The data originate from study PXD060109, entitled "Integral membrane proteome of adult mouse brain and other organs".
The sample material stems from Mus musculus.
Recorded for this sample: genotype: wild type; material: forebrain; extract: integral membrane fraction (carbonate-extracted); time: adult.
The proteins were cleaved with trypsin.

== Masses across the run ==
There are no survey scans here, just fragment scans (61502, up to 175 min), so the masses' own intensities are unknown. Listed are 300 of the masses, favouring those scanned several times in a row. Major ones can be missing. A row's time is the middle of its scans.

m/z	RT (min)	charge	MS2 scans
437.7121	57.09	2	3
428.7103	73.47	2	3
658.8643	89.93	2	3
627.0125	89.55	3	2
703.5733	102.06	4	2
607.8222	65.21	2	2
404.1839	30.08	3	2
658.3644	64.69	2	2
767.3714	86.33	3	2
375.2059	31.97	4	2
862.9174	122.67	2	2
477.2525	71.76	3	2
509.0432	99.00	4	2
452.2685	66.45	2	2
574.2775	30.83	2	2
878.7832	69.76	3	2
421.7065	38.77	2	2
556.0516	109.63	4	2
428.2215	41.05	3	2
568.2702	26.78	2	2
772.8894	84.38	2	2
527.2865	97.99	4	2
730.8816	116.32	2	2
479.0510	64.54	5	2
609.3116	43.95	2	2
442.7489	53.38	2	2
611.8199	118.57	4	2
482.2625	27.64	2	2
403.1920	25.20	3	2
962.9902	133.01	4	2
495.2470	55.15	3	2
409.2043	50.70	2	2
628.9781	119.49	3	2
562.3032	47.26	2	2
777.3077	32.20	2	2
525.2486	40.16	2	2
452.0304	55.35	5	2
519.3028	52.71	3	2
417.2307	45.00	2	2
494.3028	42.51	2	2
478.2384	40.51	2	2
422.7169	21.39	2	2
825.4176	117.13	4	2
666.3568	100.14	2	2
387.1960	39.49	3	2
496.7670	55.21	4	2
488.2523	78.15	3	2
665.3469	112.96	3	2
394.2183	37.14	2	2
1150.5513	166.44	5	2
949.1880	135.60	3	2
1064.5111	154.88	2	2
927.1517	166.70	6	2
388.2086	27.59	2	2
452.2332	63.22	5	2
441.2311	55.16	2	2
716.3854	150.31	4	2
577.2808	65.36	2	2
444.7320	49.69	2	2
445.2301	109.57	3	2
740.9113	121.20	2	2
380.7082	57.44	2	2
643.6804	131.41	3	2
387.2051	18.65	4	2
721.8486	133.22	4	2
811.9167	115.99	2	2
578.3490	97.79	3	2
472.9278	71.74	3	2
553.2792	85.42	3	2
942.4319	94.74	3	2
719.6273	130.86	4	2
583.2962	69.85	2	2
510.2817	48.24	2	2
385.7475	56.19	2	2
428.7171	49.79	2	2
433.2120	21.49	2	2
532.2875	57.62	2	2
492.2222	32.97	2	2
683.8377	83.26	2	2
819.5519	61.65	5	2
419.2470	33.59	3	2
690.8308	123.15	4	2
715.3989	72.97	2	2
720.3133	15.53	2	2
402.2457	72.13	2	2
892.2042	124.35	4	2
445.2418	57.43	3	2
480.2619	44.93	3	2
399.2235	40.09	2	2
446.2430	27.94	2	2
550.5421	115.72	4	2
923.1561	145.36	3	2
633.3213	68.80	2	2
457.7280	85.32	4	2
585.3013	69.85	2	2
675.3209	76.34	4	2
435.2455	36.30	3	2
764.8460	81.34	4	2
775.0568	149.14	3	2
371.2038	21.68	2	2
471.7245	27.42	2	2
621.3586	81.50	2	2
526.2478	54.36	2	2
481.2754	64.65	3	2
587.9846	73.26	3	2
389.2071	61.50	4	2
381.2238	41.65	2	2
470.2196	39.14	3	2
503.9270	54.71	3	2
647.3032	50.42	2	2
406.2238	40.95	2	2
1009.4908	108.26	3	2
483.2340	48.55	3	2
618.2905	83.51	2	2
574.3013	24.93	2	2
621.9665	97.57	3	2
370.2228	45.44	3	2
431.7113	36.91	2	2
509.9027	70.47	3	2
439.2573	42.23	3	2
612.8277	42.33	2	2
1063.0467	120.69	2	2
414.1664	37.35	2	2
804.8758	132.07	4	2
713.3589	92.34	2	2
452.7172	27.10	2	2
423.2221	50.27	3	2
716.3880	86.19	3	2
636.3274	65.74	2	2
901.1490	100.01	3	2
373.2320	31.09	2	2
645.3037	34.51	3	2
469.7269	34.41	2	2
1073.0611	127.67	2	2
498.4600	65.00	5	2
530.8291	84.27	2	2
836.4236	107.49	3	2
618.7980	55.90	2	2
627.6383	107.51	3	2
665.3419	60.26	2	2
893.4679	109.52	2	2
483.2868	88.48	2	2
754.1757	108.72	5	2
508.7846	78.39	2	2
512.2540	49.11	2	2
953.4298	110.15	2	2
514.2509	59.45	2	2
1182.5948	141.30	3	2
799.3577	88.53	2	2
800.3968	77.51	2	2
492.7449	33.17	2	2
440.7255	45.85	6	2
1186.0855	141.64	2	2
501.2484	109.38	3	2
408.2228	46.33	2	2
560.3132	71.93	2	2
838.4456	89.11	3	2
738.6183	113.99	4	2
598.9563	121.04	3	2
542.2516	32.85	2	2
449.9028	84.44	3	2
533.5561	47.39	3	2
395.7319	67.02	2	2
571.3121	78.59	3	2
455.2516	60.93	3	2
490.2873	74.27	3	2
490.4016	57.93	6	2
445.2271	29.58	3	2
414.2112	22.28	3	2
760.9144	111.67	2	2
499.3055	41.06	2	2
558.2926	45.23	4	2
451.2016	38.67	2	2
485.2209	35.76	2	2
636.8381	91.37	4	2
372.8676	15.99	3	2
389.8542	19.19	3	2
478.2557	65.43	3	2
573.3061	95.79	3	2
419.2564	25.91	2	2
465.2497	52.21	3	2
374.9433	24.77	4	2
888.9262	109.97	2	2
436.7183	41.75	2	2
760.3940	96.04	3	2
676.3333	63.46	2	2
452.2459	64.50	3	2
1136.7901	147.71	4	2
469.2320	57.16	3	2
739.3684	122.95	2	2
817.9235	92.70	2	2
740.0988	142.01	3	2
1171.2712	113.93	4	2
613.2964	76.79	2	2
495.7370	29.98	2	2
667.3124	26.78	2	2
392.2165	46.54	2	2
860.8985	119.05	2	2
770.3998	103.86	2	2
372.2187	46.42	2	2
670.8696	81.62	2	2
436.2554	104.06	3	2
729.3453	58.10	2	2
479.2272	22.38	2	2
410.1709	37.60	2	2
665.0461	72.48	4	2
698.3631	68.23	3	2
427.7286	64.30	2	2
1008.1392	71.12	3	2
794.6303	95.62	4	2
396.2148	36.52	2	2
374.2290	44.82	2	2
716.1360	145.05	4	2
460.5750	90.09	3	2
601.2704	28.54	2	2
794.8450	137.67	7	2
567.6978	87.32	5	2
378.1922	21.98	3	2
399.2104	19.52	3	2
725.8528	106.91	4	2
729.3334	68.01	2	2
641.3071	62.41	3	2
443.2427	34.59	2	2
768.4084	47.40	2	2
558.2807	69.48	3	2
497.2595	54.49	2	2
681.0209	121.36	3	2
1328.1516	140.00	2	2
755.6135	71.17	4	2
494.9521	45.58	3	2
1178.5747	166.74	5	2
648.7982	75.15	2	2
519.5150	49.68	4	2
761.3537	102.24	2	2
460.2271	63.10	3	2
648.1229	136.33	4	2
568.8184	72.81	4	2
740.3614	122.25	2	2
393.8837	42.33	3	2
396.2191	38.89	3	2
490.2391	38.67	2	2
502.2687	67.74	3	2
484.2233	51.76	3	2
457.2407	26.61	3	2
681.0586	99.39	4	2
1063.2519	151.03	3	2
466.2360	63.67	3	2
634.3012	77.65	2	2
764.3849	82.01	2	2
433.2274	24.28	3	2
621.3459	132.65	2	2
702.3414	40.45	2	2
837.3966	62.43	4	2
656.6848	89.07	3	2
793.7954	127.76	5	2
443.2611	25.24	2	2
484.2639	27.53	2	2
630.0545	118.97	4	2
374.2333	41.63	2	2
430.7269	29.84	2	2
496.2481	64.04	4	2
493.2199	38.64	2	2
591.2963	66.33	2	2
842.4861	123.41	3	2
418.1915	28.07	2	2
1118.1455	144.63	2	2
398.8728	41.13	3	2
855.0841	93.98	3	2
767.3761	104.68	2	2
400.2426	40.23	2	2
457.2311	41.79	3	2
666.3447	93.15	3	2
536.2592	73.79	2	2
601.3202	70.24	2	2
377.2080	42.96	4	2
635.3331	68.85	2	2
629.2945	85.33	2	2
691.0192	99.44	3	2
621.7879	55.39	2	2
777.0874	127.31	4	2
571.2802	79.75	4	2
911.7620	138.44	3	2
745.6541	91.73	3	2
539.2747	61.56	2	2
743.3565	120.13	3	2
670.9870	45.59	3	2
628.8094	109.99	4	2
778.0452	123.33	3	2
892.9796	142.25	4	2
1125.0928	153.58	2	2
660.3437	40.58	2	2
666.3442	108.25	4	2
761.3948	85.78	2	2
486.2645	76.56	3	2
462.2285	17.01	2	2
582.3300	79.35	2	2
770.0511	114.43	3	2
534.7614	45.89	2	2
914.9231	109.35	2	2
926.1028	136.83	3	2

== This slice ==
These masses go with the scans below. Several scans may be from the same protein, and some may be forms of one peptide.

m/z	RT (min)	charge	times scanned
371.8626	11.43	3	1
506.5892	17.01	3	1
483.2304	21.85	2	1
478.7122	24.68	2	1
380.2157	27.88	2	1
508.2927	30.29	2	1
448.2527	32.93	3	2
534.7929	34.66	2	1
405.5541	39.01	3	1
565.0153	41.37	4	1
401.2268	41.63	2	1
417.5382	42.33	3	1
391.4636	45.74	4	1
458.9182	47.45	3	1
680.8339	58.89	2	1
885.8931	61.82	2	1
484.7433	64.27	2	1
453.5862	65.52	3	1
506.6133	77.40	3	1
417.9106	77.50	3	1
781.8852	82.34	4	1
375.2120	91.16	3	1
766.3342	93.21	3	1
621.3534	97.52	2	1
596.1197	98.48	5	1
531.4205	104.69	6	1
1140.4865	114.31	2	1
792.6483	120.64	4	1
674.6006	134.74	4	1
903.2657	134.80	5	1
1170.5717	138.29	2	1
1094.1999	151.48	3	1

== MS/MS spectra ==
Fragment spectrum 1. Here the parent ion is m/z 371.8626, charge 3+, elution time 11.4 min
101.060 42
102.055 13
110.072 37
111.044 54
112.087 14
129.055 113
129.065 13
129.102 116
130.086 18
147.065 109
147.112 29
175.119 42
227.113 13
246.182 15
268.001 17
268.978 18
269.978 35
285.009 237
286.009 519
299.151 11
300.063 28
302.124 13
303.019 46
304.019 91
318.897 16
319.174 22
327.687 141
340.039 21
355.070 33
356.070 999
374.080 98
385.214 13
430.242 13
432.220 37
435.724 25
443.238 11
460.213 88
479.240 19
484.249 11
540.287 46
Peak annotations:
m/z 327.69: y5²⁺
m/z 460.21: b4
m/z 540.29: y4-NH3
m/z 175.12: y1
m/z 432.22: a4
m/z 435.72: y7²⁺
m/z 319.17: y5-NH3²⁺
m/z 112.09: imm. R-NH3
m/z 227.11: b2-NH3
m/z 102.06: imm. E
m/z 443.24: y3-NH3
Best hit: SRSEPPRER
Match probability: 90%
Source protein: Regulating synaptic membrane exocytosis protein 1 (Rims1, Q99NE5)

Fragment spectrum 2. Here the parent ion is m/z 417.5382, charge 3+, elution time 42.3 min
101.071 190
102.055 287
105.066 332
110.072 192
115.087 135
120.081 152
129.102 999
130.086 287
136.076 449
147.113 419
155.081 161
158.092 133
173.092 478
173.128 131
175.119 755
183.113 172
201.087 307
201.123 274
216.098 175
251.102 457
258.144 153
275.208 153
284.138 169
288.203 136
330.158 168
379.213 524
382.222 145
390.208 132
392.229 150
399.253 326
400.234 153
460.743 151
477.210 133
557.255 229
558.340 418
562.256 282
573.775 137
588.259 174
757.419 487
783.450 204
Peak annotations:
m/z 129.10: y1-H2O
m/z 379.21: y6²⁺
m/z 757.42: y6
m/z 136.08: imm. Y
m/z 147.11: y1
m/z 102.06: imm. E
m/z 130.09: y1-NH3
m/z 101.07: imm. Q
m/z 216.10: b2
m/z 258.14: y2-H2O
m/z 460.74: y7²⁺
m/z 573.78: y9-NH3²⁺
Best hit: SQDYPDRLEK
Match probability: 90%
Source protein: Regulating synaptic membrane exocytosis protein 1 (Rims1, Q99NE5)

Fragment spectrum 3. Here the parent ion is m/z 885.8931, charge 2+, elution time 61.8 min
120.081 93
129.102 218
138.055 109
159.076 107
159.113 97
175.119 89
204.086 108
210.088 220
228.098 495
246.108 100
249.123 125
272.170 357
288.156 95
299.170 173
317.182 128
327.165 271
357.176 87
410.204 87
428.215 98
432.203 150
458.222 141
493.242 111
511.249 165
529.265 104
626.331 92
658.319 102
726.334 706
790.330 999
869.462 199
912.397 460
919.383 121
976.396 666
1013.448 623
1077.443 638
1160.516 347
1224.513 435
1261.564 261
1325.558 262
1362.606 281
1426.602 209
Peak annotations:
m/z 790.33: y6
m/z 726.33: y6-CH4SO
m/z 976.40: y8
m/z 1077.44: y9
m/z 1013.45: y9-CH4SO
m/z 228.10: b3-H2O
m/z 912.40: y8-CH4SO
m/z 1224.51: y10
m/z 272.17: y2
m/z 1160.52: y10-CH4SO
m/z 1362.61: y12-CH4SO
m/z 327.17: b4-H2O
m/z 1325.56: y11
m/z 1261.56: y11-CH4SO
m/z 1426.60: y12
m/z 432.20: y3
m/z 249.12: internal TF
m/z 919.38: y7
m/z 159.08: b2
m/z 529.27: b6-H2O
m/z 246.11: b3
m/z 428.22: b5-H2O
m/z 288.16: internal SVT
m/z 120.08: imm. F
m/z 175.12: y1
Best hit: ASSVTTFTGEPNM[Oxidation]C[Carbamidomethyl]PR
Match probability: 99%
Source protein: Cysteine-rich protein 2 (Crip2, Q9DCT8)

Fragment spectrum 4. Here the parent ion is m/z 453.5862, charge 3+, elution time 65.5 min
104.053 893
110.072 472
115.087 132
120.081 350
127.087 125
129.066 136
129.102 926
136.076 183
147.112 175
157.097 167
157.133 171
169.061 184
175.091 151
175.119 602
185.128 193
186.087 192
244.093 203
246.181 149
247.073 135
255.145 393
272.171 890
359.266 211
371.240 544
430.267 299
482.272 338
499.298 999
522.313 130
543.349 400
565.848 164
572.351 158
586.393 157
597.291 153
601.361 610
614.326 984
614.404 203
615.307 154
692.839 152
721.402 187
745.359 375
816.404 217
Peak annotations:
m/z 499.30: y4
m/z 614.33: y5
m/z 104.05: imm. M
m/z 272.17: y2
m/z 175.12: y1
m/z 371.24: y3
m/z 543.35: b5
m/z 255.15: y2-NH3
m/z 745.36: y6
m/z 482.27: y4-NH3
m/z 430.27: b4
m/z 816.40: y7
m/z 244.09: internal DQ
m/z 185.13: internal LA
m/z 157.13: internal LA-CO
m/z 157.10: b3-H2O²⁺
m/z 247.07: internal MD
Best hit: KTTVLAMDQVPR
Match probability: 99%
Source protein: NAD(P) transhydrogenase, mitochondrial (Nnt, Q61941)

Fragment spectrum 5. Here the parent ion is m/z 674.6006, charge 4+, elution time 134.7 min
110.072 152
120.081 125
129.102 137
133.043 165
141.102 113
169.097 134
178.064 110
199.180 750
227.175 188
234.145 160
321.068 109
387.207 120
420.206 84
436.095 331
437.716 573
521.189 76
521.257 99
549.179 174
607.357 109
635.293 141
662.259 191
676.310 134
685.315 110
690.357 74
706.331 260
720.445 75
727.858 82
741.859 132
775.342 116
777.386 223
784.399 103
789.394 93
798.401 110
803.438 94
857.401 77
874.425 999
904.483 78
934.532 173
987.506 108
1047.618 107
Peak annotations:
m/z 874.43: y9
m/z 199.18: a2
m/z 437.72: y9²⁺
m/z 436.10: internal C[Carbamidomethyl]C[Carbamidomethyl]D
m/z 706.33: y7
m/z 777.39: y8
m/z 662.26: b5
m/z 227.18: b2
m/z 549.18: internal IC[Carbamidomethyl]C[Carbamidomethyl]D
m/z 133.04: imm. C(cam)
m/z 234.15: y2
m/z 110.07: imm. H
m/z 635.29: y6
m/z 129.10: y1-H2O
m/z 169.10: internal PA
m/z 387.21: b3
m/z 775.34: b6
m/z 141.10: internal PA-CO
m/z 798.40: b13²⁺
m/z 321.07: internal C[Carbamidomethyl]C[Carbamidomethyl]
m/z 987.51: y10
m/z 521.26: y5
m/z 789.39: b13-H2O²⁺
m/z 420.21: y4
m/z 904.48: y17²⁺
m/z 857.40: y9-NH3
Best hit: LIC[Carbamidomethyl]C[Carbamidomethyl]DILDVLDKHLIPAANTGESK
Match probability: 99%
Source protein: 14-3-3 protein epsilon (Ywhae, P62259)

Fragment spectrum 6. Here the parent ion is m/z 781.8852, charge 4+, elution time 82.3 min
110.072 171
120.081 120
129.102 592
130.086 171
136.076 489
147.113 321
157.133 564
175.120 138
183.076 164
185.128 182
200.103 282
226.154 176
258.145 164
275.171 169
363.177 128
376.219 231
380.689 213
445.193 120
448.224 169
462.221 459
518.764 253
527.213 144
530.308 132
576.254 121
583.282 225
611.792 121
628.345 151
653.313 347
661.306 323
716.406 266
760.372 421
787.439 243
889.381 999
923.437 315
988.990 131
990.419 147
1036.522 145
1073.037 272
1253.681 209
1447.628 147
Peak annotations:
m/z 889.38: y8
m/z 129.10: y1-H2O
m/z 157.13: a2
m/z 136.08: imm. Y
m/z 462.22: b8²⁺
m/z 760.37: b7
m/z 653.31: b12-H2O²⁺
m/z 661.31: b6
m/z 147.11: y1
m/z 923.44: b8
m/z 518.76: b9²⁺
m/z 376.22: y3
m/z 583.28: b10²⁺
m/z 380.69: b7²⁺
m/z 185.13: b2
m/z 226.15: internal KP
m/z 130.09: y1-NH3
m/z 110.07: imm. H
m/z 275.17: y2
m/z 258.15: y2-NH3
m/z 1447.63: y13
m/z 1036.52: b9
m/z 527.21: y4
m/z 363.18: internal PGHA
m/z 611.79: b11²⁺
m/z 445.19: y8²⁺
Best hit: ALSDHHVYLEGTLLKPNM[Oxidation]VTPGHAC[Trioxidation]TQK
Match probability: 65%
Other candidates: ALSDHHVYLEGTLLKP[Oxidation]NMVTPGHAC[Trioxidation]TQK, probability 20%
Too few site-determining ions to place the modification firmly.
Source protein: Fructose-bisphosphate aldolase A (Aldoa, P05064)

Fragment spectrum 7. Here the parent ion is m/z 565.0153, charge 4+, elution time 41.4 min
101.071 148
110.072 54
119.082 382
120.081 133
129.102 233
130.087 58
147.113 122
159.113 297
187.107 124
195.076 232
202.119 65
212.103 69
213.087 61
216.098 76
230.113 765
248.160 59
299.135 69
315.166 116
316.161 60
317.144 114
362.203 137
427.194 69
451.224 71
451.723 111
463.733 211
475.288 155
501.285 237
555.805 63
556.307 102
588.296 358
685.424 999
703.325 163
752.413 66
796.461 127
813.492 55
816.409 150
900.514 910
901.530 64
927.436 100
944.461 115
Peak annotations:
m/z 129.10: y1-H2O
m/z 101.07: imm. Q
m/z 120.08: imm. F
m/z 147.11: y1
m/z 130.09: y1-NH3
m/z 110.07: imm. H
Best hit: FKQTTGSGSSQELDHEQYSK
Match probability: 60%
Other candidates: something else, probability 40%
Source protein: Regulating synaptic membrane exocytosis protein 1 (Rims1, Q99NE5), if the peptide is right

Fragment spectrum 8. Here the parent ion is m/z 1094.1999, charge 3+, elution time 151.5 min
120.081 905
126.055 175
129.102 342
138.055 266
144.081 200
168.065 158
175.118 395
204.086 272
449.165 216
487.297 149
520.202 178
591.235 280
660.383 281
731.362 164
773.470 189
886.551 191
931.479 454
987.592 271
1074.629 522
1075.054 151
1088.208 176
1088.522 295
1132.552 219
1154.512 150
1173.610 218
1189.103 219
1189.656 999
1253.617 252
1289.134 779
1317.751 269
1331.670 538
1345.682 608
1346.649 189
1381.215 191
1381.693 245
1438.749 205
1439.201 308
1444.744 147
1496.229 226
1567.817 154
Peak annotations:
m/z 1189.66: y10
m/z 120.08: imm. F
m/z 1289.13: y22²⁺
m/z 1345.68: y23²⁺
m/z 1074.63: y9
m/z 175.12: y1
m/z 1088.52: precursor-NH3³⁺
m/z 660.38: y5
m/z 591.24: b6
m/z 987.59: y8
m/z 1317.75: y11
m/z 1253.62: y21²⁺
m/z 1496.23: y26²⁺
m/z 1189.10: y20²⁺
m/z 1132.55: y19²⁺
m/z 449.17: internal AFDD
m/z 886.55: y7
m/z 773.47: y6
m/z 1346.65: b13
m/z 520.20: b5
m/z 1088.21: precursor-H2O³⁺
m/z 1075.05: y18²⁺
Best hit: AAFDDAIAELDTLSEESYKDSTLIMQLLR, carrying a sodium ion in place of a proton (+21.982 Da) at an undetermined site
Match probability: 90%
Source protein: 14-3-3 protein epsilon (Ywhae, P62259)

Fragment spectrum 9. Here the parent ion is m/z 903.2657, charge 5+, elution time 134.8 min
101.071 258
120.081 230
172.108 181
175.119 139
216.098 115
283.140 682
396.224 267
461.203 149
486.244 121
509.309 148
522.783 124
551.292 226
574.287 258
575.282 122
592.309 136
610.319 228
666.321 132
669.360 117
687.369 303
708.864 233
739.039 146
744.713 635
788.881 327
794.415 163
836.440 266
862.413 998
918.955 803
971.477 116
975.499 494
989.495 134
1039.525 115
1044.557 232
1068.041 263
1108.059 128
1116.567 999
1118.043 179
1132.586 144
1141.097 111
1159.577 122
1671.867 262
Peak annotations:
m/z 1116.57: y19²⁺
m/z 862.41: y14²⁺
m/z 918.96: y15²⁺
m/z 283.14: internal QPG
m/z 744.71: y19³⁺
m/z 975.50: y16²⁺
m/z 788.88: y13²⁺
m/z 687.37: b6
m/z 396.22: internal PGQL
m/z 836.44: b15²⁺
m/z 1068.04: y18²⁺
m/z 1671.87: b15
m/z 574.29: b5
m/z 101.07: imm. Q
m/z 708.86: y12²⁺
m/z 1044.56: y8
m/z 120.08: imm. F
m/z 610.32: internal PPSLSQ
m/z 551.29: y4
m/z 794.42: y6
m/z 461.20: b4
m/z 509.31: internal PGQLI
m/z 1132.59: b21-NH3²⁺
m/z 175.12: y1
m/z 989.50: b9
m/z 666.32: y5
m/z 1108.06: y19-NH3²⁺
m/z 522.78: y8²⁺
m/z 575.28: y14³⁺
m/z 1159.58: y9
m/z 669.36: b6-H2O
m/z 971.48: b9-H2O
m/z 216.10: internal SQ
m/z 1039.53: y17²⁺
m/z 1141.10: b21²⁺
Best hit: TPDFLLSQSVDQLARPPSLSQPGQLIFC[Carbamidomethyl]GSIDHLKDNVYR
Match probability: 90%
Source protein: Protein FAM171A2 (Fam171a2, A2A699)

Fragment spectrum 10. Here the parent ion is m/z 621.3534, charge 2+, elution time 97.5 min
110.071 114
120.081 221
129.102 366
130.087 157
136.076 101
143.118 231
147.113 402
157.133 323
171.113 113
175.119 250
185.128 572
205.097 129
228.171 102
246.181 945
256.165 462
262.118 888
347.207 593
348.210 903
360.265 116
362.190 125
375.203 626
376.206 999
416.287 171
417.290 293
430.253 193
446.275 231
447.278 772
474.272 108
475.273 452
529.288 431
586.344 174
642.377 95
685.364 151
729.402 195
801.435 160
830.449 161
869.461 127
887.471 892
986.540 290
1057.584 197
Peak annotations:
m/z 887.47: y8
m/z 185.13: b2
m/z 256.17: b3
m/z 529.29: y4
m/z 157.13: a2
m/z 986.54: y9
m/z 175.12: y1
m/z 1057.58: y10
m/z 729.40: y6
m/z 830.45: y7
m/z 869.46: y8-H2O
m/z 228.17: a3
m/z 642.38: y5
Best hit: ALAVGTSIPAWR
Match probability: 99%
Source protein: Protein FAM171A2 (Fam171a2, A2A699)

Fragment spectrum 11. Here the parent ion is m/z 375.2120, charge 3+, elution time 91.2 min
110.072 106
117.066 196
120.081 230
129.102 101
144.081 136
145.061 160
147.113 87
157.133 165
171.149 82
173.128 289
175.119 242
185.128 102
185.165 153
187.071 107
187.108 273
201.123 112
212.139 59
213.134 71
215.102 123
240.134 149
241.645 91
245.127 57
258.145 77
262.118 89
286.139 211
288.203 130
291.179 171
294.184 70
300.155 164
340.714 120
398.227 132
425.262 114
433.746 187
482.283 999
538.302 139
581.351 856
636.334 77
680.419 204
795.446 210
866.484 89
Peak annotations:
m/z 482.28: y4
m/z 581.35: y5
m/z 173.13: internal SL-CO
m/z 187.11: internal DV-CO
m/z 175.12: y1
m/z 286.14: internal ADV
m/z 795.45: y7
m/z 680.42: y6
m/z 117.07: a2
m/z 433.75: y8²⁺
m/z 291.18: y5²⁺
m/z 157.13: internal LA-CO
m/z 300.16: internal LAD
m/z 145.06: b2
m/z 240.13: b3-H2O
m/z 398.23: y7²⁺
m/z 288.20: y2
m/z 215.10: internal DV
m/z 340.71: y6²⁺
m/z 425.26: y3
m/z 201.12: internal SL
m/z 187.07: internal AD
m/z 110.07: imm. H
m/z 185.13: internal LA
m/z 241.65: y4²⁺
m/z 866.48: y8
m/z 258.15: b3
m/z 213.13: y3²⁺
Best hit: GSLADVVGHLR
Match probability: 99%
Source protein: Regulating synaptic membrane exocytosis protein 1 (Rims1, Q99NE5)

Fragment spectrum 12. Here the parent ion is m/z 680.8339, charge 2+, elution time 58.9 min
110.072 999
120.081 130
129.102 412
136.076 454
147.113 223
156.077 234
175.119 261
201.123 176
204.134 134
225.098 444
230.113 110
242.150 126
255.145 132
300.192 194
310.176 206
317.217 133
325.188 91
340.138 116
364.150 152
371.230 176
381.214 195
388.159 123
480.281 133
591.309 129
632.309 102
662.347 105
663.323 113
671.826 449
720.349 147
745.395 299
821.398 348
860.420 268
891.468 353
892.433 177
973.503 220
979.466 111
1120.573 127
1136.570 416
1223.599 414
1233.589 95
Peak annotations:
m/z 110.07: imm. H
m/z 136.08: imm. Y
m/z 671.83: precursor-H2O²⁺
m/z 225.10: b2
m/z 1136.57: y11
m/z 1223.60: y12
m/z 745.40: y8
m/z 860.42: y9
m/z 175.12: y1
m/z 973.50: y10
m/z 242.15: internal LQ
m/z 388.16: b3
m/z 632.31: y7
Best hit: HSYIDLQAGSGGR
Match probability: 99%
Source protein: Protein FAM171A2 (Fam171a2, A2A699)

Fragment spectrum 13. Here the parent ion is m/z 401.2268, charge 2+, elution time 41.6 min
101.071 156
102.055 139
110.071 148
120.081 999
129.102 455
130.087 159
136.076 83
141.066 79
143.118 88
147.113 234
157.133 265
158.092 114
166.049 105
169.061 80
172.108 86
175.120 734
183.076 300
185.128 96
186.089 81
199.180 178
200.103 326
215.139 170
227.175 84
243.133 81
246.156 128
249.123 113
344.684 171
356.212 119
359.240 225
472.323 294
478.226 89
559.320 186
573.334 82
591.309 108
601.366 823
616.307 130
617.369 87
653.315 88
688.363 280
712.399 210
Peak annotations:
m/z 175.12: y1
m/z 688.36: y6
m/z 359.24: y3
m/z 559.32: y5
m/z 344.68: y6²⁺
m/z 215.14: a2
m/z 102.06: imm. E
m/z 158.09: y1-NH3
m/z 243.13: b2
Best hit: LEEAALR
Match probability: 60%
Other candidates: something else, probability 40%

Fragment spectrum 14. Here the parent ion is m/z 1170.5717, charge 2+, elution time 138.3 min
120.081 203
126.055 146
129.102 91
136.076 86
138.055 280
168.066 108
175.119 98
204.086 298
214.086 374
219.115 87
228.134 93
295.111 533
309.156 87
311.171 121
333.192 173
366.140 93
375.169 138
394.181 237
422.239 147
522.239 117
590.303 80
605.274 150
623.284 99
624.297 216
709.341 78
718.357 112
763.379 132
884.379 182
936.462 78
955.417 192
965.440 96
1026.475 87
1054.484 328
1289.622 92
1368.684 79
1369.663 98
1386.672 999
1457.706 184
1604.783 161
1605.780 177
Peak annotations:
m/z 1386.67: y12
m/z 295.11: b2
m/z 394.18: b3
m/z 624.30: internal PPNISD
m/z 120.08: imm. F
m/z 1457.71: y13
m/z 1605.78: y14 iso1
m/z 333.19: y2
m/z 1604.78: y14
m/z 605.27: b5-H2O
m/z 422.24: internal PPNI
m/z 375.17: internal M[Oxidation]VQ
m/z 763.38: y6
m/z 522.24: b4
m/z 718.36: b6-H2O
m/z 623.28: b5
m/z 965.44: y8
m/z 228.13: internal VQ
m/z 1289.62: y11
m/z 129.10: y1-H2O
m/z 309.16: internal PPN
m/z 219.12: internal FA
m/z 936.46: b8-H2O
Best hit: FM[Oxidation]VQTIFAPPNISDMEAVWK
Match probability: 99%
Source protein: Vesicle-associated membrane protein-associated protein A (Vapa, Q9WV55)

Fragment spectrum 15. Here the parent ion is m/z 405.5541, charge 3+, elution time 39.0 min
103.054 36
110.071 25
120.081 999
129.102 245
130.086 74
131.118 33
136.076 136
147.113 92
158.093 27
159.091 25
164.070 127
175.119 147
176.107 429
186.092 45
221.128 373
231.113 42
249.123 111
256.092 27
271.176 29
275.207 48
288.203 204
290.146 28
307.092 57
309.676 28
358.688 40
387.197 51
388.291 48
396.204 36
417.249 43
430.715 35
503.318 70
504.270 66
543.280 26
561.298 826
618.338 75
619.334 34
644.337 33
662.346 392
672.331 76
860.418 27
Peak annotations:
m/z 175.12: y1
m/z 387.20: y7²⁺
m/z 358.69: y6²⁺
m/z 430.72: y8²⁺
m/z 158.09: y1-NH3
m/z 860.42: y8
Best hit: LQLSGPSDNKR
Match probability: 90%
Source protein: Protein FAM171A2 (Fam171a2, A2A699)

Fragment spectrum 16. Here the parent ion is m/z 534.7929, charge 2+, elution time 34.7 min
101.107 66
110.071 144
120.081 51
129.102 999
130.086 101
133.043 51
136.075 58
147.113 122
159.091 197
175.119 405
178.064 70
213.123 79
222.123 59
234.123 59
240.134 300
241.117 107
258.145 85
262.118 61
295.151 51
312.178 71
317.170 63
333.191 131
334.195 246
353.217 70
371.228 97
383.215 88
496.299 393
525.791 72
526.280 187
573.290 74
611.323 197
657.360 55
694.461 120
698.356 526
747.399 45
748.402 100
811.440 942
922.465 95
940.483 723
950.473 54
Peak annotations:
m/z 811.44: y7
m/z 940.48: y8
m/z 698.36: y6
m/z 175.12: y1
m/z 496.30: y4
m/z 240.13: b2-H2O
m/z 611.32: y5
m/z 526.28: precursor-NH3²⁺
m/z 110.07: imm. H
m/z 241.12: b2-NH3
m/z 371.23: b3
m/z 922.47: y8-H2O
m/z 383.22: y3
m/z 258.15: b2
m/z 573.29: b5
m/z 525.79: precursor-H2O²⁺
m/z 312.18: y2
m/z 353.22: b3-H2O
m/z 101.11: a1
m/z 295.15: y2-NH3
Best hit: KELSDIAHR
Match probability: 99%
Source protein: Fructose-bisphosphate aldolase A (Aldoa, P05064)

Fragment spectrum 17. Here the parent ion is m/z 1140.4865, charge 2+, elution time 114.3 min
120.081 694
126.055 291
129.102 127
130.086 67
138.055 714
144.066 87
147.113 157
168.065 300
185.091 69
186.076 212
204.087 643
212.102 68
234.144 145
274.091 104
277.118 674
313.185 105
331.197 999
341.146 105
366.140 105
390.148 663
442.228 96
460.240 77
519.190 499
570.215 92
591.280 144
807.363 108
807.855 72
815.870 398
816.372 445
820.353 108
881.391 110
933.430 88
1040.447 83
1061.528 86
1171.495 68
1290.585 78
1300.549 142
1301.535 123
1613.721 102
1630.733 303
Peak annotations:
m/z 331.20: y3
m/z 120.08: imm. F
m/z 277.12: internal FE
m/z 390.15: b3
m/z 519.19: b4
m/z 816.37: y14²⁺ iso1
m/z 815.87: y14²⁺
m/z 1630.73: y14
m/z 147.11: y1
m/z 234.14: y2
m/z 591.28: y5
m/z 129.10: y1-H2O
m/z 881.39: y15²⁺
m/z 807.36: y14-NH3²⁺
m/z 820.35: y7
m/z 341.15: internal PNE
m/z 313.19: y3-H2O
m/z 1613.72: y14-NH3
m/z 442.23: y4-H2O
m/z 570.22: internal PNEND
m/z 933.43: y8
m/z 1061.53: y9
m/z 460.24: y4
m/z 185.09: internal PS
m/z 212.10: internal PN
m/z 130.09: y1-NH3
Best hit: C[Pyro-carbamidomethyl]VFEMPNENDKLNDMEPSK
Match probability: 70%
Other candidates: something else, probability 30%
Source protein: Vesicle-associated membrane protein-associated protein A (Vapa, Q9WV55), if the peptide is right

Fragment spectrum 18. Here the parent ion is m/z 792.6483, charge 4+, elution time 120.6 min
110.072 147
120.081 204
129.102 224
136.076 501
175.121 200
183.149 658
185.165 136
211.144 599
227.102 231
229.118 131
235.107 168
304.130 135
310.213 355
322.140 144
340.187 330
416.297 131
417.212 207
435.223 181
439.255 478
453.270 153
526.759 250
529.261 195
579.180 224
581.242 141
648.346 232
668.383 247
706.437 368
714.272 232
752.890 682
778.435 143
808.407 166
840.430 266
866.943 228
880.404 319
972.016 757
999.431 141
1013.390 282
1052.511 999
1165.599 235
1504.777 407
Peak annotations:
m/z 1052.51: y9
m/z 972.02: y17²⁺
m/z 752.89: y13²⁺
m/z 183.15: internal PI-CO
m/z 211.14: internal PI
m/z 136.08: imm. Y
m/z 439.26: internal PIVE
m/z 1504.78: y13
m/z 310.21: internal IVP
m/z 340.19: internal PEI
m/z 1013.39: b9
m/z 840.43: y7
m/z 526.76: y9²⁺
m/z 668.38: y5
m/z 1165.60: y10
m/z 648.35: y17³⁺
m/z 714.27: b6
m/z 227.10: internal EP
m/z 866.94: y15²⁺
m/z 417.21: b4-H2O
m/z 175.12: y1
m/z 435.22: b4
m/z 235.11: b2
m/z 808.41: y14-H2O²⁺
m/z 453.27: internal PEIL
m/z 110.07: imm. H
m/z 322.14: b3
m/z 304.13: b3-H2O
m/z 229.12: internal VE
m/z 416.30: y3
Best hit: YASIC[Trioxidation]QQNGIVPIVEPEILPDGDHDLKR
Match probability: 85%
Other candidates: something else, probability 15%
Source protein: Fructose-bisphosphate aldolase A (Aldoa, P05064) (or a close relative)

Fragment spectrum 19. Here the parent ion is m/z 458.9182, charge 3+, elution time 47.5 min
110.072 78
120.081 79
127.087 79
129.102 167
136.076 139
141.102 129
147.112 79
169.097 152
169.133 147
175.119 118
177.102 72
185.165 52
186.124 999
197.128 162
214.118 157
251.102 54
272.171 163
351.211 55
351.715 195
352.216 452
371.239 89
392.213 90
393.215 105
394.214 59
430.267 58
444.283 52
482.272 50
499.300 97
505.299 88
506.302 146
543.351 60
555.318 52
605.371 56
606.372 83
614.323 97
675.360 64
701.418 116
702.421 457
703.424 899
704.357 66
Compared with scan 4, the neutral mass is about 16.00 Da heavier. Recurring here: scan 4's b4, b5, y1, y2, y3, y4 and y5.
Peak annotations:
m/z 186.12: y3²⁺
m/z 272.17: y2
m/z 175.12: y1
m/z 499.30: y4
m/z 614.32: y5
m/z 371.24: y3
m/z 543.35: b5
m/z 430.27: b4
m/z 482.27: y4-NH3
Best hit: KTTVLAM[Oxidation]DQVPR
Match probability: 99%
Source protein: NAD(P) transhydrogenase, mitochondrial (Nnt, Q61941)

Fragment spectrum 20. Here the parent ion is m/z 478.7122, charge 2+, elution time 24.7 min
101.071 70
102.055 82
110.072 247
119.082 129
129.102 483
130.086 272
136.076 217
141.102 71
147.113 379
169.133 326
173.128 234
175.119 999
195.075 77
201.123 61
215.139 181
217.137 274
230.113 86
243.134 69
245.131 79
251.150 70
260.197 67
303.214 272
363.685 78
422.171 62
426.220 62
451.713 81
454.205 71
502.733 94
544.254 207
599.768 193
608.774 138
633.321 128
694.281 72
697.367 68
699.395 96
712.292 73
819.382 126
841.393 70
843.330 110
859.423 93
Peak annotations:
m/z 175.12: y1
m/z 217.14: a2
m/z 303.21: y2
m/z 843.33: y6
m/z 102.06: imm. E
m/z 245.13: b2
m/z 712.29: y5
m/z 694.28: y5-H2O
m/z 454.21: y3
m/z 422.17: y6²⁺
Best hit: LMEEC[Trioxidation]KR
Match probability: 90%
Source protein: Vesicle-associated membrane protein-associated protein A (Vapa, Q9WV55)

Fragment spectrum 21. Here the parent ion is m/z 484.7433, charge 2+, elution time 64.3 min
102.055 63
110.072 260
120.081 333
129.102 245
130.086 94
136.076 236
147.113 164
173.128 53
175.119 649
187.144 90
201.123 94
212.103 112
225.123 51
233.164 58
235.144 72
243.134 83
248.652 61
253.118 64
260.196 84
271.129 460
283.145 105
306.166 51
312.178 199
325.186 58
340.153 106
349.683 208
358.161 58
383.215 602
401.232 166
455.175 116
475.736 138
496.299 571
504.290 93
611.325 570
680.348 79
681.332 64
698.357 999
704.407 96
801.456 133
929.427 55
Against scan 16, this peptide measures about 100.10 Da lighter. Recurring here: that scan's y1, y2, y3, y4, y5 and y6. Shifted by that mass: scan 16's b3 to 271.13 (b2 here).
Peak annotations:
m/z 698.36: y6
m/z 175.12: y1
m/z 383.22: y3
m/z 496.30: y4
m/z 611.33: y5
m/z 271.13: b2
m/z 110.07: imm. H
m/z 349.68: y6²⁺
m/z 312.18: y2
m/z 475.74: precursor-H2O²⁺
m/z 455.18: b4-H2O
m/z 340.15: b3-H2O
m/z 201.12: internal LS
m/z 243.13: a2
m/z 680.35: y6-H2O
m/z 681.33: y6-NH3
m/z 253.12: b2-H2O
m/z 102.06: imm. E
m/z 248.65: y4²⁺
m/z 358.16: b3
m/z 173.13: internal LS-CO
m/z 306.17: y5²⁺
Best hit: [Formyl]-ELSDIAHR
Match probability: 85%
Other candidates: something else, probability 15%
Source protein: Fructose-bisphosphate aldolase A (Aldoa, P05064)

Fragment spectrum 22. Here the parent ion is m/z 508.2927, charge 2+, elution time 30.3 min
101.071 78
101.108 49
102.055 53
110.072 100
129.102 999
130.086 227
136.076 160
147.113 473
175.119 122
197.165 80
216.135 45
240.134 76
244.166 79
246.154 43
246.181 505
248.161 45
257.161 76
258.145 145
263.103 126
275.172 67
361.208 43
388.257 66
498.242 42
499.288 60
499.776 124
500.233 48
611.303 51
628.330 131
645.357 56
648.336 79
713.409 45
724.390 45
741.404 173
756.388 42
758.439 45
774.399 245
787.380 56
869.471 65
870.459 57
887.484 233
Peak annotations:
m/z 129.10: y1-H2O
m/z 147.11: y1
m/z 774.40: y6
m/z 887.48: y7
m/z 130.09: y1-NH3
m/z 258.15: y2-NH3
m/z 628.33: b5
m/z 499.78: precursor-NH3²⁺
m/z 101.07: imm. Q
m/z 257.16: y2-H2O
m/z 275.17: y2
m/z 388.26: y3
m/z 869.47: b7
m/z 499.29: b4
m/z 870.46: y7-NH3
m/z 645.36: y5
m/z 102.06: imm. E
m/z 611.30: b5-NH3
m/z 101.11: a1
m/z 500.23: internal LEQE
m/z 724.39: b6-NH3
m/z 756.39: y6-H2O
Best hit: KLEQELQK
Match probability: 99%
Source protein: Testis-expressed protein 2 (Tex2, Q6ZPJ0)

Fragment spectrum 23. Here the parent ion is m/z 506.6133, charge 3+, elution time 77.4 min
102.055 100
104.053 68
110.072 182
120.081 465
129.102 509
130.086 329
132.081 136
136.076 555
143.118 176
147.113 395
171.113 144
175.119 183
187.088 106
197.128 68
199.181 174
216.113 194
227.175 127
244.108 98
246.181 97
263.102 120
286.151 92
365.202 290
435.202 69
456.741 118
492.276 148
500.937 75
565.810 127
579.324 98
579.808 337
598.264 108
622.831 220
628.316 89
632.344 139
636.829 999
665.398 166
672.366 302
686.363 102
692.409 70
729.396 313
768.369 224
Peak annotations:
m/z 636.83: b10²⁺
m/z 129.10: y1-H2O
m/z 120.08: imm. F
m/z 147.11: y1
m/z 579.81: b9²⁺
m/z 130.09: y1-NH3
m/z 672.37: y11-H2O²⁺
m/z 456.74: b7²⁺
m/z 686.36: b11²⁺
m/z 102.06: imm. E
m/z 246.18: y2
m/z 286.15: b2
m/z 628.32: b10-NH3²⁺
m/z 500.94: precursor-NH3³⁺
m/z 104.05: imm. M
Best hit: REERPLMVFNVK
Match probability: 90%
Source protein: Protein FAM171A2 (Fam171a2, A2A699)

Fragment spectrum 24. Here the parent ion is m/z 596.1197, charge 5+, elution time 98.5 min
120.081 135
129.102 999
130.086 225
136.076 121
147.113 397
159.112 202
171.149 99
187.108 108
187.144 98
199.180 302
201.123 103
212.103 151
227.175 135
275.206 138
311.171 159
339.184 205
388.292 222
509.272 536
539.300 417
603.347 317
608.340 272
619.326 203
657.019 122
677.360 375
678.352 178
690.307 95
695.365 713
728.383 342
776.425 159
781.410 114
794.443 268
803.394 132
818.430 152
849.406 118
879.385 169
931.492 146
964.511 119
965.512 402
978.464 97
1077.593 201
Peak annotations: no ion series assigned
Best hit: unknown

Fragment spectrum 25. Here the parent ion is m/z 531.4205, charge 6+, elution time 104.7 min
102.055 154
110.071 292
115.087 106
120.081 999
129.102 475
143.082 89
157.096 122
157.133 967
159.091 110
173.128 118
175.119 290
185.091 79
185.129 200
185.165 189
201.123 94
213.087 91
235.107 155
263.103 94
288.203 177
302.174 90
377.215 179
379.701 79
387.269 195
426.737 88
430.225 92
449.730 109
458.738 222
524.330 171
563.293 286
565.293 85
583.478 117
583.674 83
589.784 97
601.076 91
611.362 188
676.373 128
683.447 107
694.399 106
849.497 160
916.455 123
Peak annotations:
m/z 120.08: imm. F
m/z 157.13: a2
m/z 110.07: imm. H
m/z 175.12: y1
m/z 458.74: y8²⁺
m/z 185.13: b2
m/z 387.27: y3
m/z 611.36: y5
m/z 288.20: y2
m/z 524.33: y4
m/z 235.11: internal DF-CO
m/z 102.06: imm. E
m/z 916.46: y8
m/z 157.10: internal SP-CO
m/z 173.13: internal IS-CO
m/z 449.73: y8-H2O²⁺
m/z 694.40: y6-CH4SO
m/z 589.78: y10²⁺
m/z 263.10: internal DF
m/z 201.12: internal IS
m/z 430.23: y7²⁺
m/z 213.09: internal PD
m/z 426.74: y8-CH4SO²⁺
m/z 185.09: internal SP
m/z 379.70: y6²⁺
Best hit: AISPDKDNFHFEVKDDFDFGTM[Oxidation]SHVIR
Match probability: 90%
Source protein: NAD(P) transhydrogenase, mitochondrial (Nnt, Q61941)

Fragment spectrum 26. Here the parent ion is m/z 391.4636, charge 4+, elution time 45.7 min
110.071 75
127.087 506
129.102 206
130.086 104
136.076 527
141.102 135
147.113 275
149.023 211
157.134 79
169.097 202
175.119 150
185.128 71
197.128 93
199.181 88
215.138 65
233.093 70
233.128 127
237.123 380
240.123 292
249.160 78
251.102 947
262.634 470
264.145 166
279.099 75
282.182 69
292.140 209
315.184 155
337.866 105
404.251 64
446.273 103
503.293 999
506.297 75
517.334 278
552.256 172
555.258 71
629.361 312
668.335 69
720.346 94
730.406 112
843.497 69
Peak annotations:
m/z 136.08: imm. Y
m/z 127.09: a1
m/z 629.36: y5
m/z 147.11: y1
m/z 292.14: b2
m/z 129.10: y1-H2O
m/z 552.26: b4
m/z 264.15: a2
m/z 315.18: y5²⁺
m/z 730.41: y6
m/z 337.87: y9³⁺
m/z 130.09: y1-NH3
m/z 720.35: b6
m/z 506.30: y9²⁺
m/z 110.07: imm. H
m/z 282.18: internal PAL
m/z 843.50: y7
Best hit: [Carbamidomethyl]-PHPYPALTPEQKK
Match probability: 40%
Other candidates: PH[Carbamidomethyl]PYPALTPEQKK, probability 35%; something else, probability 25%
Too few site-determining ions to place the modification firmly.
Source protein: Fructose-bisphosphate aldolase A (Aldoa, P05064), if the peptide is right

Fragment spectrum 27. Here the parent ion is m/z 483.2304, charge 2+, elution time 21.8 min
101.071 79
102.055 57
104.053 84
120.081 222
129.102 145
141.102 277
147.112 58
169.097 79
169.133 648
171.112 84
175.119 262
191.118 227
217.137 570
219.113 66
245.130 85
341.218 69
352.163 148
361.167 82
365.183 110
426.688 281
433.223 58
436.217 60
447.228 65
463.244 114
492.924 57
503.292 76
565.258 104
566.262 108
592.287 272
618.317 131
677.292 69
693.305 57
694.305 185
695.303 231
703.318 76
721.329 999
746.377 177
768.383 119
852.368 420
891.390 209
Compared with scan 20, this peptide measures about 9.04 Da heavier. The peaks in common include scan 20's b2 and y1. Moved by the same mass, divided by the ion's charge: scan 20's y3 to 463.24, y5 to 721.33, y6 to 852.37, y6²⁺ to 426.69.
Peak annotations:
m/z 721.33: y5
m/z 217.14: a2
m/z 852.37: y6
m/z 426.69: y6²⁺
m/z 592.29: y4
m/z 175.12: y1
m/z 352.16: y5-H2O²⁺
m/z 463.24: y3
m/z 245.13: b2
m/z 104.05: imm. M
m/z 361.17: y5²⁺
m/z 703.32: y5-H2O
m/z 102.06: imm. E
Best hit: LMEEC[Carbamidomethyl]KR
Match probability: 99%
Source protein: Vesicle-associated membrane protein-associated protein A (Vapa, Q9WV55)

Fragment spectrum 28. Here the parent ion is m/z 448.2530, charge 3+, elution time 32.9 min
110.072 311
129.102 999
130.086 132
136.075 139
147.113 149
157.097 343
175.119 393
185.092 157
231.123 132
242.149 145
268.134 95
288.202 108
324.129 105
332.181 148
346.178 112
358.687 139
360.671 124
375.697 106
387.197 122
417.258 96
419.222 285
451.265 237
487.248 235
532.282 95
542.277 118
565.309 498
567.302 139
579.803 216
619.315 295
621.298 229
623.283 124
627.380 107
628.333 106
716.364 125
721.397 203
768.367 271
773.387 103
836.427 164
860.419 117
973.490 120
Relative to scan 15, this peptide measures about 128.10 Da heavier. Shared peaks include that scan's y1, y6²⁺, y7²⁺ and y8.
Peak annotations:
m/z 175.12: y1
m/z 619.32: y5
m/z 358.69: y6²⁺
m/z 716.36: y6
m/z 387.20: y7²⁺
m/z 542.28: y10-H2O²⁺
m/z 860.42: y8
m/z 627.38: b6
m/z 773.39: y7
m/z 417.26: y3
m/z 532.28: y4
Best hit: KLQLSGPSDNKR
Match probability: 99%
Source protein: Protein FAM171A2 (Fam171a2, A2A699)
Apparently also in the isolation window: SPGKHDGVNYIR (3+, m/z 448.23): b2 185.09, y2 288.20, y3 451.27, y4 565.31, y6 721.40, y7 836.43

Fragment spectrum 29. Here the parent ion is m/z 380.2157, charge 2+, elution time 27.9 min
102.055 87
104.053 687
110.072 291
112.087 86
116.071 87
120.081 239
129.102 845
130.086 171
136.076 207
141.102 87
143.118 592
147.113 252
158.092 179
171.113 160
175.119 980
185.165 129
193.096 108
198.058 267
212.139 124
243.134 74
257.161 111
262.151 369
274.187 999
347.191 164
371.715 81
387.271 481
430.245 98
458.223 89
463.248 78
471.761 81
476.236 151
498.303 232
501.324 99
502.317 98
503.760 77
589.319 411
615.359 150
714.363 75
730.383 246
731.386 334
Peak annotations:
m/z 129.10: y1-H2O
m/z 143.12: a2
m/z 589.32: y5
m/z 147.11: y1
m/z 130.09: y1-NH3
m/z 347.19: y3
m/z 171.11: b2
m/z 476.24: y4
m/z 458.22: y4-H2O
m/z 102.06: imm. E
Best hit: AVIEAEK
Match probability: 98%
Source protein: Erlin-1 (Erlin1, Q91X78)

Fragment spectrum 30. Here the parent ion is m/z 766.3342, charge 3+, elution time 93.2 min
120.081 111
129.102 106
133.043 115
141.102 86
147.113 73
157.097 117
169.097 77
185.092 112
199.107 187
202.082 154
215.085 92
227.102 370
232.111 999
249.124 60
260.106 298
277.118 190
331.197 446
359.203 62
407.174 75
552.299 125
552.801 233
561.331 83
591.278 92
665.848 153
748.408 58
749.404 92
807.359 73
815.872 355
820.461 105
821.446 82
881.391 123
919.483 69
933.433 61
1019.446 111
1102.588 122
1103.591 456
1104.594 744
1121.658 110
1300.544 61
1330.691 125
Peak annotations:
m/z 232.11: a2
m/z 331.20: y3
m/z 227.10: internal EP
m/z 815.87: y14²⁺
m/z 260.11: b2
m/z 277.12: internal FE
m/z 199.11: internal EP-CO
m/z 881.39: y15²⁺
m/z 157.10: y3-H2O²⁺
m/z 133.04: a1
m/z 185.09: internal PS
m/z 120.08: imm. F
m/z 1019.45: y17²⁺
m/z 129.10: y1-H2O
m/z 591.28: y5
m/z 407.17: b3
m/z 807.36: y14-NH3²⁺
m/z 147.11: y1
m/z 933.43: y8
m/z 249.12: internal FE-CO
Best hit: C[Carbamidomethyl]VFEMPNENDKLNDMEPSK
Match probability: 90%
Source protein: Vesicle-associated membrane protein-associated protein A (Vapa, Q9WV55)

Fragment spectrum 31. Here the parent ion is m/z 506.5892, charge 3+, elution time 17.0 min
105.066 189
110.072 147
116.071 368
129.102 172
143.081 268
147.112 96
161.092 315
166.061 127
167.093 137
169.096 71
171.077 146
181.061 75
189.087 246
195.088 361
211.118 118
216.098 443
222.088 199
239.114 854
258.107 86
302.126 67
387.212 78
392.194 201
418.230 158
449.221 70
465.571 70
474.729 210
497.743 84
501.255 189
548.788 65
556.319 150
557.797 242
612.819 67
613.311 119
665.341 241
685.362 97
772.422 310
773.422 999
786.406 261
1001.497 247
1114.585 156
Peak annotations:
m/z 161.09: a2
m/z 786.41: y7
m/z 1001.50: y9
m/z 189.09: b2
m/z 557.80: y10²⁺
m/z 665.34: y12²⁺
m/z 501.26: y9²⁺
m/z 129.10: y1-H2O
m/z 1114.59: y10
m/z 556.32: y5
m/z 110.07: imm. H
m/z 171.08: b2-H2O
m/z 613.31: y11-NH3²⁺
m/z 685.36: y6
m/z 147.11: y1
m/z 258.11: b3-H2O
m/z 449.22: y8-NH3²⁺
m/z 612.82: y11-H2O²⁺
m/z 548.79: y10-H2O²⁺
Best hit: STSQLSQTESGHKK
Match probability: 99%
Source protein: Regulating synaptic membrane exocytosis protein 1 (Rims1, Q99NE5)

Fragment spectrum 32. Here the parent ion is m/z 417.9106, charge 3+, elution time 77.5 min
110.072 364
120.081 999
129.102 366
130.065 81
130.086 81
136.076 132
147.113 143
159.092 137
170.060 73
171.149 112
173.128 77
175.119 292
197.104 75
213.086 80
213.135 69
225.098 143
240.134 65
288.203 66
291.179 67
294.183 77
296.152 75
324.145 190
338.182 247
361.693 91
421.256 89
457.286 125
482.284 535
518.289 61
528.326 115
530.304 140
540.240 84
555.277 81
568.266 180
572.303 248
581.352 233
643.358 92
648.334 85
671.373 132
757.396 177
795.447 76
Against scan 11, the neutral mass is about 128.10 Da heavier. Recurring here: scan 11's y1, y2, y3²⁺, y4, y5, y5²⁺ and y7.
Peak annotations:
m/z 482.28: y4
m/z 110.07: imm. H
m/z 175.12: y1
m/z 572.30: b6
m/z 581.35: y5
m/z 530.30: b11-H2O²⁺
m/z 671.37: b7
m/z 555.28: b6-NH3
m/z 795.45: y7
m/z 213.14: y3²⁺
m/z 291.18: y5²⁺
m/z 288.20: y2
Best hit: KGSLADVVGHLR
Match probability: 99%
Source protein: Regulating synaptic membrane exocytosis protein 1 (Rims1, Q99NE5)

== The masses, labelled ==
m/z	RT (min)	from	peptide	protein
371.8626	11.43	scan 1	SRSEPPRER	Rims1
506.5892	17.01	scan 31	STSQLSQTESGHKK	Rims1
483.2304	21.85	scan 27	LMEEC[Carbamidomethyl]KR	Vapa
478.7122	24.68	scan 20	LMEEC[Trioxidation]KR	Vapa
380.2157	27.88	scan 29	AVIEAEK	Erlin1
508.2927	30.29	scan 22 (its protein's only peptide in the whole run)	KLEQELQK	Tex2 (rests on one peptide)
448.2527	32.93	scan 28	KLQLSGPSDNKR	Fam171a2
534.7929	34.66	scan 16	KELSDIAHR	Aldoa
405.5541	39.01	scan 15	LQLSGPSDNKR	Fam171a2
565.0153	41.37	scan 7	FKQTTGSGSSQELDHEQYSK (uncertain)	Rims1, if the peptide is right
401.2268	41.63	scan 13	LEEAALR (uncertain)	-
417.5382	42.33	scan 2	SQDYPDRLEK	Rims1
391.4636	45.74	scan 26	[Carbamidomethyl]-PHPYPALTPEQKK (only a guess)	Aldoa, if the peptide is right
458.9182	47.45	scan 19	KTTVLAM[Oxidation]DQVPR	Nnt
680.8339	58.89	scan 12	HSYIDLQAGSGGR	Fam171a2
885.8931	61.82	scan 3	ASSVTTFTGEPNM[Oxidation]C[Carbamidomethyl]PR	Crip2
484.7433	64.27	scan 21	[Formyl]-ELSDIAHR	Aldoa
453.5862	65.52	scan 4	KTTVLAMDQVPR	Nnt
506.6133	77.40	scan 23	REERPLMVFNVK	Fam171a2
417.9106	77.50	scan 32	KGSLADVVGHLR	Rims1
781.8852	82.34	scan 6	ALSDHHVYLEGTLLKPNM[Oxidation]VTPGHAC[Trioxidation]TQK (site uncertain)	Aldoa
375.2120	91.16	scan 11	GSLADVVGHLR	Rims1
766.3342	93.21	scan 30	C[Carbamidomethyl]VFEMPNENDKLNDMEPSK	Vapa
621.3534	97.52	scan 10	ALAVGTSIPAWR	Fam171a2
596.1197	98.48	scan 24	unknown	-
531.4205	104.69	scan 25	AISPDKDNFHFEVKDDFDFGTM[Oxidation]SHVIR	Nnt
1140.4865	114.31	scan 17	C[Pyro-carbamidomethyl]VFEMPNENDKLNDMEPSK (uncertain)	Vapa, if the peptide is right
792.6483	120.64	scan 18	YASIC[Trioxidation]QQNGIVPIVEPEILPDGDHDLKR	Aldoa (or a close relative)
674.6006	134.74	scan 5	LIC[Carbamidomethyl]C[Carbamidomethyl]DILDVLDKHLIPAANTGESK	Ywhae
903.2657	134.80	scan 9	TPDFLLSQSVDQLARPPSLSQPGQLIFC[Carbamidomethyl]GSIDHLKDNVYR	Fam171a2
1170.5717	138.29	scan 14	FM[Oxidation]VQTIFAPPNISDMEAVWK	Vapa
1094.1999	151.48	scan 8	AAFDDAIAELDTLSEESYKDSTLIMQLLR with a sodium ion in place of a proton (+21.982 Da) (unlocalised)	Ywhae

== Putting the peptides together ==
- Scans 1, 2, 11, 31 and 32: 5 peptides of Regulating synaptic membrane exocytosis protein 1 (Rims1, Q99NE5). These scans cover residues 285-293, 346-355, 475-486 and 1219-1232 of its 1463 residues. Scan 7 may belong here too.
- Scans 4, 19 and 25: 2 peptides of NAD(P) transhydrogenase, mitochondrial (Nnt, Q61941). These scans cover residues 171-182 and 398-424 of its 1086 residues.
- Scans 5 and 8: 2 peptides of 14-3-3 protein epsilon (Ywhae, P62259). These scans cover residues 95-118 and 197-225 of its 255 residues.
- Scans 6, 16, 18 and 21: 4 peptides of Fructose-bisphosphate aldolase A (Aldoa, P05064). These scans cover residues 14-22, 174-201 and 216-243 of its 364 residues. 1 of the peptides could also come from a close relative. Scan 26 may belong here too.
- Scans 9, 10, 12, 15, 23 and 28: 6 peptides of Protein FAM171A2 (Fam171a2, A2A699). These scans cover residues 243-254, 353-364, 494-533, 665-677 and 811-822 of its 822 residues.
- Scans 14, 20, 27 and 30: 3 peptides of Vesicle-associated membrane protein-associated protein A (Vapa, Q9WV55). These scans cover residues 95-114, 128-146 and 175-181 of its 249 residues. Scan 17 may belong here too.